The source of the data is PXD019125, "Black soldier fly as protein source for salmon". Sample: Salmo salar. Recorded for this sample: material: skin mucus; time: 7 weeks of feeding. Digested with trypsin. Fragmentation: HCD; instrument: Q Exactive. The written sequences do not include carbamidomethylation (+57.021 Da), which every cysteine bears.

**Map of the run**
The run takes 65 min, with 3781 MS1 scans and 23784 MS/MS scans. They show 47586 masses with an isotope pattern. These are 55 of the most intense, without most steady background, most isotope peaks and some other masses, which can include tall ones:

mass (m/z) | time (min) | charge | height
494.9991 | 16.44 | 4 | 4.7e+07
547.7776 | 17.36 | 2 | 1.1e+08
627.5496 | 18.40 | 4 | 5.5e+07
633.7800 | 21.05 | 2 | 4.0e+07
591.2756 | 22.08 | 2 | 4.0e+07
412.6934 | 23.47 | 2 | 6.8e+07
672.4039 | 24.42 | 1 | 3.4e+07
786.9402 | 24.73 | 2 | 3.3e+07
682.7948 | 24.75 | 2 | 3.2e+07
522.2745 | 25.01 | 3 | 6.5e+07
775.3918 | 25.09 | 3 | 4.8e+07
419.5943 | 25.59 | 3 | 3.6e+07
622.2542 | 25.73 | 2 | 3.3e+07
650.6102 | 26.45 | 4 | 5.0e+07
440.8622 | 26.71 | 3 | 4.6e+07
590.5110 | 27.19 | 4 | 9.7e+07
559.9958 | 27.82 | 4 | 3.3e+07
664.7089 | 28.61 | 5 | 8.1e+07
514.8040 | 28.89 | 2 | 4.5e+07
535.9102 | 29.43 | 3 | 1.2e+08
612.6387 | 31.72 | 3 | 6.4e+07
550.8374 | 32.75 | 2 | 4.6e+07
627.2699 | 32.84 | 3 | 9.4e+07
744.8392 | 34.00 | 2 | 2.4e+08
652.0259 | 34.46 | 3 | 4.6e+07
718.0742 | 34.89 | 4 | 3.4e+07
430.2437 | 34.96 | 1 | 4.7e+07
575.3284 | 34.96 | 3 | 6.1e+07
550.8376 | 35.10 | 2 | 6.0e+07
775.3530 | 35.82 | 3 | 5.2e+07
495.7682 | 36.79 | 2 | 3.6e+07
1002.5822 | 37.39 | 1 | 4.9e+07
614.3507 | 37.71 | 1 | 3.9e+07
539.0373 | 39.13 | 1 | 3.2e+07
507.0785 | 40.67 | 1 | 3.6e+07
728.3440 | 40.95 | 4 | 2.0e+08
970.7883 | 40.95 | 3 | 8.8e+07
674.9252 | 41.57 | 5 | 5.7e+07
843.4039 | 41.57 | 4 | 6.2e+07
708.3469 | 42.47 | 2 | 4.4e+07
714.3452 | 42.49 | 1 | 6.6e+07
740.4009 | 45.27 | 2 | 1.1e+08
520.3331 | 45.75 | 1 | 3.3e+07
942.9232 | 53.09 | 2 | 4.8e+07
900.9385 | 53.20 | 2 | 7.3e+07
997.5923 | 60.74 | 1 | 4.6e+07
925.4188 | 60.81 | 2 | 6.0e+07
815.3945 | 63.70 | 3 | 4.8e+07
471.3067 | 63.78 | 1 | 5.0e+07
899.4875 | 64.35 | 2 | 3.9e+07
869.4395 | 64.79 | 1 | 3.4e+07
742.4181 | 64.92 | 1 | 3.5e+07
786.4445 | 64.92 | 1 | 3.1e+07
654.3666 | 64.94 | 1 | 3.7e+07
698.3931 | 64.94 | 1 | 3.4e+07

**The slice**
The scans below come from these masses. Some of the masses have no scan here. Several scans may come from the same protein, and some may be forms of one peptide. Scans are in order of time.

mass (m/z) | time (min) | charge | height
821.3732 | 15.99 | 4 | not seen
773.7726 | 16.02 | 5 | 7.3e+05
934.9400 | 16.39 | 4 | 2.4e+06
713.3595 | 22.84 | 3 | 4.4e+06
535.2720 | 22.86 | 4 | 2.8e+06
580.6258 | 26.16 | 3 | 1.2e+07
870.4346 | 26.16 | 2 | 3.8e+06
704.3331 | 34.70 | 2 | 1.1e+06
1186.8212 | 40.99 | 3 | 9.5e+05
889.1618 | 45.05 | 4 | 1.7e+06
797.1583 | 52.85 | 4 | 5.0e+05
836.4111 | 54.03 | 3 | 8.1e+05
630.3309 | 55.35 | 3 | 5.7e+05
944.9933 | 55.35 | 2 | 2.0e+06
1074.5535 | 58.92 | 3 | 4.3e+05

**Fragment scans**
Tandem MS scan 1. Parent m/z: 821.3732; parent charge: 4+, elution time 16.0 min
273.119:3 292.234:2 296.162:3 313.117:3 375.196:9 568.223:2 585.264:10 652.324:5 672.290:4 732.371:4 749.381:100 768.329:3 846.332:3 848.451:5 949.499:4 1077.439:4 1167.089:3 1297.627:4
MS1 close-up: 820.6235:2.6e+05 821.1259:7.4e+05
Fragment matches: 652.324 y6, 749.381 y7 +P, 375.196 y7^2, 848.451 y8 +V, 949.499 y9 +T, 1297.627 y13, 585.264 b6, 672.290 b7 +S, 1077.439 b12, 768.329 b17^2, 273.119 internal SGQ
Candidate peptides:
1. SSSSHVSSSSSGQSSGVSSSSVSSSSTVPSSTTTR isolated at M+3 (probable, 90%)
From: Keratin, type I cytoskeletal 13 isoform X2 (LOC106587764, A0A1S3PW20) (or a close relative)

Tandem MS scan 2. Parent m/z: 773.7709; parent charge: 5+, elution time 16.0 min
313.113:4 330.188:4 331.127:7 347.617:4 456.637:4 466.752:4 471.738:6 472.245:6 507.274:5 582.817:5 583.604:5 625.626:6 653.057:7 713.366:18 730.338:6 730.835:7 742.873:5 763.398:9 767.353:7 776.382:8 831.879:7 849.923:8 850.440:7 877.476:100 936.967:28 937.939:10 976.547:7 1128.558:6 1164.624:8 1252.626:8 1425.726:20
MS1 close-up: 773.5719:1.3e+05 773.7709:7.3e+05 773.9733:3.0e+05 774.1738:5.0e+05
Fragment matches: 877.476 y8, 976.547 y9 +V, 1164.624 y11 +ST, 582.817 y11^2, 1425.726 y14 +SSS, 713.366 y14^2, 849.923 y17^2 +SSV, 936.967 y19^2 +SS, 471.738 b9^2, 1128.558 b11 +VS, 767.353 b16^2, 583.604 b18^3 +QS, 763.398 y7-NH3, 730.338 b15-NH3^2, 937.939 b20-H2O^2, 730.835 b15-NH3^2 isotope
Candidate peptides:
1. SIQKSSSSHVSSSSSGQSSGVSSSSVSSSSTVPSSTTTRK isolated at M+1 (likely, 75%)
2. SIQKSSSSHVSSSSSGQ[Deamidated]SSGVSSSSVSSSSTVPSSTTTRK (unlikely, 10%)
From: Keratin, type I cytoskeletal 13 isoform X2 (LOC106587764, A0A1S3PW20) (or a close relative)

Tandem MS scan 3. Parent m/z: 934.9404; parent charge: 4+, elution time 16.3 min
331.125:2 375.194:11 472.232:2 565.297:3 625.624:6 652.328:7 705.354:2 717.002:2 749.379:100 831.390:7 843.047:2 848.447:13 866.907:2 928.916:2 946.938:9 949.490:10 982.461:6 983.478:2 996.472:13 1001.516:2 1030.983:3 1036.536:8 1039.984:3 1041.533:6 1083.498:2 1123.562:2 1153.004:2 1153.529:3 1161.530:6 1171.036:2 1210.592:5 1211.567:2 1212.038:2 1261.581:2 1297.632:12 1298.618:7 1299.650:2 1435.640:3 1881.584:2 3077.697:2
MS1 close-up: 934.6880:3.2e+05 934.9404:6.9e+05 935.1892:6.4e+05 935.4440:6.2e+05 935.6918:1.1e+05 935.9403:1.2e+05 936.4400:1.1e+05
Fragment matches: 565.297 y5, 652.328 y6 +S, 749.379 y7 +P, 375.194 y7^2, 848.447 y8 +V, 949.490 y9 +T, 1036.536 y10 +S, 1123.562 y11 +S, 1210.592 y12 +S, 1297.632 y13 +S, 1041.533 b10, 831.390 b17^2, 946.938 b20^2 +SSG, 996.472 b21^2 +V, 1039.984 b22^2 +S, 1083.498 b23^2 +S, 1030.983 b22-H2O^2, 1161.530 b25-H2O^2, 1435.640 b31-H2O^2
Candidate peptides:
1. SIQKSSSSHVSSSSSGQSSGVSSSSVSSSSTVPSSTTTR isolated at M+1 (probable, 90%)
From: Keratin, type I cytoskeletal 13 isoform X2 (LOC106587764, A0A1S3PW20) (or a close relative)

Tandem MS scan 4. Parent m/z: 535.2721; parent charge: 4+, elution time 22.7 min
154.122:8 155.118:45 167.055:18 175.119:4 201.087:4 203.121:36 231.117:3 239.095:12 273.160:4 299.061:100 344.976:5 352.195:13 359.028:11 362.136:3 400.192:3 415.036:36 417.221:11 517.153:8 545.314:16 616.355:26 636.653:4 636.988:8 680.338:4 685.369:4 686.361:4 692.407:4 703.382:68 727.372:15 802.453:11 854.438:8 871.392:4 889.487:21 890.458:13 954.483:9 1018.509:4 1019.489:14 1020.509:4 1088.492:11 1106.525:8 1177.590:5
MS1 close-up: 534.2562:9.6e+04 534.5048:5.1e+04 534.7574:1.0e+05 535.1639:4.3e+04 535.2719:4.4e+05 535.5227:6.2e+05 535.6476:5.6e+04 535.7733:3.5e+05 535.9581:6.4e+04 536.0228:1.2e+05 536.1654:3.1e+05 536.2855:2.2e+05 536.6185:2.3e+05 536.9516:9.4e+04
Fragment matches: 175.119 y1 +R, 417.221 y3 +NQ, 545.314 y4 +K, 273.160 y4^2, 616.355 y5 +A, 703.382 y6 +S, 352.195 y6^2, 802.453 y7 +V, 889.487 y8 +S, 854.438 y14^2, 954.483 y16^2 +AE, 636.653 y16^3, 680.338 y17^3 +M, 231.117 b2 +VM, 400.192 y3-NH3, 685.369 y6-H2O, 686.361 y6-NH3, 203.121 a2, 201.087 internal AE, 636.988 y16^3 isotope
Candidate peptides:
1. VMAEIREQYESVSAKNQR (confident, 99%)
From: Keratin, type I cytoskeletal 13 isoform X2 (LOC106587764, A0A1S3PW20) (or a close relative)

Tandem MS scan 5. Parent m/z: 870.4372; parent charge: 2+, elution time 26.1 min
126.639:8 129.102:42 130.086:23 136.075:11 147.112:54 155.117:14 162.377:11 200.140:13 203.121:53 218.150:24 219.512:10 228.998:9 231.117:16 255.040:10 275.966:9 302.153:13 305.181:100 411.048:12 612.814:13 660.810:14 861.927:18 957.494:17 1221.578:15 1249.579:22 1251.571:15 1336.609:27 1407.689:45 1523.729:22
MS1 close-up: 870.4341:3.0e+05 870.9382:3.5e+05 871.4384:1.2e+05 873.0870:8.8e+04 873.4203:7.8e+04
Compared with scan 4, this peptide measures about 398.20 Da lighter. Recurring here: scan 4's b2. Moved by the same mass: that scan's y4 to 147.112 (y1 here), y5 to 218.150 (y2 here), y6 to 305.181 (y3 here).
Fragment matches: 147.112 y1 +K, 218.150 y2 +A, 305.181 y3 +S, 231.117 b2 +VM, 302.153 b3 +A, 957.494 b8, 1249.579 b10 +YE, 1336.609 b11 +S, 129.102 y1-H2O, 130.086 y1-NH3, 200.140 y2-H2O, 203.121 a2, 861.927 prec-NH3^2, 136.075 Y immonium
Candidate peptides:
1. VMAEIREQYESVSAK (confident, 99%)
From: Keratin, type I cytoskeletal 13 isoform X2 (LOC106587764, A0A1S3PW20) (or a close relative)

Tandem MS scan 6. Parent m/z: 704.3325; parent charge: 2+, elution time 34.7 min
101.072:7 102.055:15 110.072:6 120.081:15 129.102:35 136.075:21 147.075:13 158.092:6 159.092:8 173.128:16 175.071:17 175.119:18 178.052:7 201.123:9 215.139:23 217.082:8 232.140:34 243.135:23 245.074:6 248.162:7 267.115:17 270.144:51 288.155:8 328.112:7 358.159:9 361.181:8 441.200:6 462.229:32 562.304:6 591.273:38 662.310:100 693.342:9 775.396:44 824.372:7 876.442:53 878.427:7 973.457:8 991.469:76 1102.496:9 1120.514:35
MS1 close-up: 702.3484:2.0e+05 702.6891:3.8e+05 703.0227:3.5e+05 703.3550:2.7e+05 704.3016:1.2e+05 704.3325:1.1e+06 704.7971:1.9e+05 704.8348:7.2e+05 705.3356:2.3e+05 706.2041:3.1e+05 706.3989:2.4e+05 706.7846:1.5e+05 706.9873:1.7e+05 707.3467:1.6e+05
Fragment matches: 175.119 y1 +R, 232.140 y2 +G, 361.181 y3 +E, 462.229 y4 +T, 591.273 y5 +E, 662.310 y6 +A, 775.396 y7 +L, 876.442 y8 +T, 991.469 y9 +D, 1120.514 y10 +E, 175.071 b2 +SS, 288.155 b3 +L, 158.092 y1-NH3, 973.457 y9-H2O, 1102.496 y10-H2O, 270.144 b3-H2O, 147.075 a2, 173.128 internal SL-CO, 201.123 internal SL, 215.139 internal TL, 217.082 internal DT, 243.135 internal LE, 245.074 internal ED, 358.159 internal LED, 102.055 E immonium
Candidate peptides:
1. SSLEDTLAETEGR (confident, 99%)
From: Keratin, type I cytoskeletal 13 isoform X2 (LOC106587764, A0A1S3PW20) (or a close relative)

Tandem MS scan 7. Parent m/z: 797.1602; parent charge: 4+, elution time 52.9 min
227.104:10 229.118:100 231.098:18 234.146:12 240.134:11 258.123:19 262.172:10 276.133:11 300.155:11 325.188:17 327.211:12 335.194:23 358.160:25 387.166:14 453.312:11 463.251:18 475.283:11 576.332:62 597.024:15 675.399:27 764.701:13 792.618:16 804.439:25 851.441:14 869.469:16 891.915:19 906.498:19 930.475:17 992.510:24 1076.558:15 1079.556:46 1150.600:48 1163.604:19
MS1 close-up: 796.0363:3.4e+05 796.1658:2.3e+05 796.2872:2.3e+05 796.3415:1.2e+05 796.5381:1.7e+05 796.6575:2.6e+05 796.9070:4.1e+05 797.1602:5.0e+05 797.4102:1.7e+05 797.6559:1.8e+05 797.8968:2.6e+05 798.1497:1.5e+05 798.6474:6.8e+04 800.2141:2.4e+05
Fragment matches: 234.146 y2 +SK, 335.194 y3 +T, 463.251 y4 +Q, 576.332 y5 +L, 675.399 y6 +V, 804.439 y7 +E, 992.510 y9 +ST, 1079.556 y10 +S, 1150.600 y11 +A, 229.118 b2 +DL, 358.160 b3 +E, 231.098 internal TE, 258.123 internal AW, 276.133 internal FQ, 300.155 internal EVA, 387.166 internal EAW
Candidate peptides:
1. DLEAWFQTKTETLNKEVASSTEVLQTSK isolated at M+2 (probable, 90%)
From: Keratin, type I cytoskeletal 13 isoform X2 (LOC106587764, A0A1S3PW20) (or a close relative)

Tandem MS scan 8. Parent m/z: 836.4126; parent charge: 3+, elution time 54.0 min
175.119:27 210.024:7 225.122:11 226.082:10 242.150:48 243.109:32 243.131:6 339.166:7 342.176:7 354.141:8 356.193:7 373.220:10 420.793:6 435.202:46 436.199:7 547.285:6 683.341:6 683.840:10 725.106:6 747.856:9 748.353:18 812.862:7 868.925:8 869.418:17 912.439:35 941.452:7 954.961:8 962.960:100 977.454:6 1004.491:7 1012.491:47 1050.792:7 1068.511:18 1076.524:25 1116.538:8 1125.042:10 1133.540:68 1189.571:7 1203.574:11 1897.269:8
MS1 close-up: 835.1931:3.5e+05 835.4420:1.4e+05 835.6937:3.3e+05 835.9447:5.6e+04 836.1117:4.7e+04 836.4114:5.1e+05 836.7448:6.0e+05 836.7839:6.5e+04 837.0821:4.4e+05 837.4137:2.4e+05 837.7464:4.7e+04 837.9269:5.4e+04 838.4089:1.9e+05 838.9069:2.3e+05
Fragment matches: 175.119 y1 +R, 435.202 y3 +ME, 683.341 y11^2, 747.856 y12^2 +E, 868.925 y14^2 +LE, 912.439 y15^2 +S, 962.960 y16^2 +T, 1012.491 y17^2 +V, 1076.524 y18^2 +Q, 1133.540 y19^2 +N, 242.150 b2 +LQ, 356.193 b3 +N, 1125.042 y19-NH3^2, 225.122 b2-NH3, 339.166 b3-NH3, 243.109 internal QN, 342.176 internal NQV
Candidate peptides:
1. LQNQVTSLEEQLMSLRSDMER (confident, 99%)
From: Keratin, type I cytoskeletal 13 isoform X2 (LOC106587764, A0A1S3PW20) (or a close relative)

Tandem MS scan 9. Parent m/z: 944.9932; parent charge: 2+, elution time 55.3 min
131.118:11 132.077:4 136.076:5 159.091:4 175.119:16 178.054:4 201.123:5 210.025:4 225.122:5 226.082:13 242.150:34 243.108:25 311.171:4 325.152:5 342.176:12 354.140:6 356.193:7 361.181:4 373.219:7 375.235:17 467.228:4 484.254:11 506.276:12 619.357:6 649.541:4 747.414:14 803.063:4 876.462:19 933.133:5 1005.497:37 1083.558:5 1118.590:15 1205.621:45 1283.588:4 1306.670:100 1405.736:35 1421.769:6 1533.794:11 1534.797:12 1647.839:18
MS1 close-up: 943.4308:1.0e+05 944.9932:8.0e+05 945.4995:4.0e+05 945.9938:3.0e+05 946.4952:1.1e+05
Relative to scan 8, this peptide measures about 618.24 Da lighter. The peaks in common include scan 8's b2, b3 and y1.
Fragment matches: 175.119 y1 +R, 375.235 y3 +SL, 506.276 y4 +M, 619.357 y5 +L, 747.414 y6 +Q, 876.462 y7 +E, 1005.497 y8 +E, 1118.590 y9 +L, 1205.621 y10 +S, 1306.670 y11 +T, 1405.736 y12 +V, 1533.794 y13 +Q, 1647.839 y14 +N, 242.150 b2 +LQ, 356.193 b3 +N, 484.254 b4 +Q, 225.122 b2-NH3, 467.228 b4-NH3, 201.123 internal VT, 243.108 internal QN, 342.176 internal NQV, 1534.797 y13 isotope
Candidate peptides:
1. LQNQVTSLEEQLMSLR (confident, 99%)
From: Keratin, type I cytoskeletal 13 isoform X2 (LOC106587764, A0A1S3PW20) (or a close relative)

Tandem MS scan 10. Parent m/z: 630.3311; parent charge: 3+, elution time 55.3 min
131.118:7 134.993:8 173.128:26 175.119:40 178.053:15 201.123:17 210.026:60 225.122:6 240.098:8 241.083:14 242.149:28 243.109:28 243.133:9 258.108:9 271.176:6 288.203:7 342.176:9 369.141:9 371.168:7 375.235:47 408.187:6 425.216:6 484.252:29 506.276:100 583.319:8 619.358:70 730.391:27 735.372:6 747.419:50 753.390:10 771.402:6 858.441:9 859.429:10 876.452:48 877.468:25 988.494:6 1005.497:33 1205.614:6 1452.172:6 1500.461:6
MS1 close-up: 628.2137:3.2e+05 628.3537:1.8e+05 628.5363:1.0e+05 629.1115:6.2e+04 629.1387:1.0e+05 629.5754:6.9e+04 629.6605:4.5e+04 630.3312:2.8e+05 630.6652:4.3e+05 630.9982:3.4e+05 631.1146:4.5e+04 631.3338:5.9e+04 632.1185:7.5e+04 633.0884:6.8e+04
The same neutral mass as scan 9, in a different charge state and at about the same time. Recurring here: scan 9's y1, y3, y4, y5, y6, y7, y8 and y10.
Fragment matches: 175.119 y1 +R, 288.203 y2 +L, 375.235 y3 +S, 506.276 y4 +M, 619.358 y5 +L, 747.419 y6 +Q, 876.452 y7 +E, 1005.497 y8 +E, 1205.614 y10 +SL, 242.149 b2 +LQ, 484.252 b4 +NQ, 583.319 b5 +V, 771.402 b7 +TS, 271.176 y2-NH3, 730.391 y6-NH3, 858.441 y7-H2O, 859.429 y7-NH3, 225.122 b2-NH3, 753.390 b7-H2O, 173.128 internal VT-CO, 201.123 internal VT, 240.098 internal EQ-H2O, 243.109 internal QN, 243.133 internal LE, 258.108 internal EQ, 342.176 internal NQV, 371.168 internal QNQ
Candidate peptides:
1. LQNQVTSLEEQLMSLR (confident, 99%)
From: Keratin, type I cytoskeletal 13 isoform X2 (LOC106587764, A0A1S3PW20) (or a close relative)

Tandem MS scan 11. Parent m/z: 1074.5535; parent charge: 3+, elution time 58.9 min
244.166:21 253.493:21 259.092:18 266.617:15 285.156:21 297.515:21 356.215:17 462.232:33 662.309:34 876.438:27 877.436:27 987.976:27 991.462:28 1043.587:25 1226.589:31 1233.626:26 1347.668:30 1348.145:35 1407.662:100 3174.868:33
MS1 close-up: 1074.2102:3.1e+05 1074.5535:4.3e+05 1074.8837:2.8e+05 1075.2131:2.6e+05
Fragment matches: 462.232 y4, 662.309 y6 +AE, 876.438 y8 +TL, 991.462 y9 +D, 1407.662 y13, 1226.589 y22^2, 1347.668 y24^2 +EI, 356.215 internal LEI, 877.436 y8 isotope
Candidate peptides:
1. TLQALEIELQSQLSMKSSLEDTLAETEGR isolated at M+1 (probable, 90%)
From: Keratin, type I cytoskeletal 13 isoform X2 (LOC106587764, A0A1S3PW20) (or a close relative)

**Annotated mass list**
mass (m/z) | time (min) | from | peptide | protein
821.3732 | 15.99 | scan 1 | SSSSHVSSSSSGQSSGVSSSSVSSSSTVPSSTTTR isolated at M+3 | Keratin, type I cytoskeletal 13 isoform X2 (A0A1S3PW20) (or a close relative)
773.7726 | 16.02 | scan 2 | SIQKSSSSHVSSSSSGQSSGVSSSSVSSSSTVPSSTTTRK isolated at M+1 (uncertain) | Keratin, type I cytoskeletal 13 isoform X2 (A0A1S3PW20) (or a close relative)
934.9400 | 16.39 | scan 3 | SIQKSSSSHVSSSSSGQSSGVSSSSVSSSSTVPSSTTTR isolated at M+1 | Keratin, type I cytoskeletal 13 isoform X2 (A0A1S3PW20) (or a close relative)
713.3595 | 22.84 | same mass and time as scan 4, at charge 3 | VMAEIREQYESVSAKNQR | Keratin, type I cytoskeletal 13 isoform X2 (A0A1S3PW20) (or a close relative)
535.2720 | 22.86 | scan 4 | VMAEIREQYESVSAKNQR | Keratin, type I cytoskeletal 13 isoform X2 (A0A1S3PW20) (or a close relative)
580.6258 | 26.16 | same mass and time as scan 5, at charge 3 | VMAEIREQYESVSAK | Keratin, type I cytoskeletal 13 isoform X2 (A0A1S3PW20) (or a close relative)
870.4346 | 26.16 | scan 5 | VMAEIREQYESVSAK | Keratin, type I cytoskeletal 13 isoform X2 (A0A1S3PW20) (or a close relative)
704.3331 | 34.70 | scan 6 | SSLEDTLAETEGR | Keratin, type I cytoskeletal 13 isoform X2 (A0A1S3PW20) (or a close relative)
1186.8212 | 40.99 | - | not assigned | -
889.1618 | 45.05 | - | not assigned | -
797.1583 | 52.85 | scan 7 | DLEAWFQTKTETLNKEVASSTEVLQTSK isolated at M+2 | Keratin, type I cytoskeletal 13 isoform X2 (A0A1S3PW20) (or a close relative)
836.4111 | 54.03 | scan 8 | LQNQVTSLEEQLMSLRSDMER | Keratin, type I cytoskeletal 13 isoform X2 (A0A1S3PW20) (or a close relative)
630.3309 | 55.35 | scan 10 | LQNQVTSLEEQLMSLR | Keratin, type I cytoskeletal 13 isoform X2 (A0A1S3PW20) (or a close relative)
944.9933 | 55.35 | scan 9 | LQNQVTSLEEQLMSLR | Keratin, type I cytoskeletal 13 isoform X2 (A0A1S3PW20) (or a close relative)
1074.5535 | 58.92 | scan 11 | TLQALEIELQSQLSMKSSLEDTLAETEGR isolated at M+1 | Keratin, type I cytoskeletal 13 isoform X2 (A0A1S3PW20) (or a close relative)

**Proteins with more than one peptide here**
- Scans 1, 2, 3, 4, 5, 6, 7, 8, 9, 10 and 11: 10 peptides of Keratin, type I cytoskeletal 13 isoform X2 (LOC106587764, A0A1S3PW20). These scans cover residues 273-318, 327-355, 363-383 and 423-462 of its 485 residues.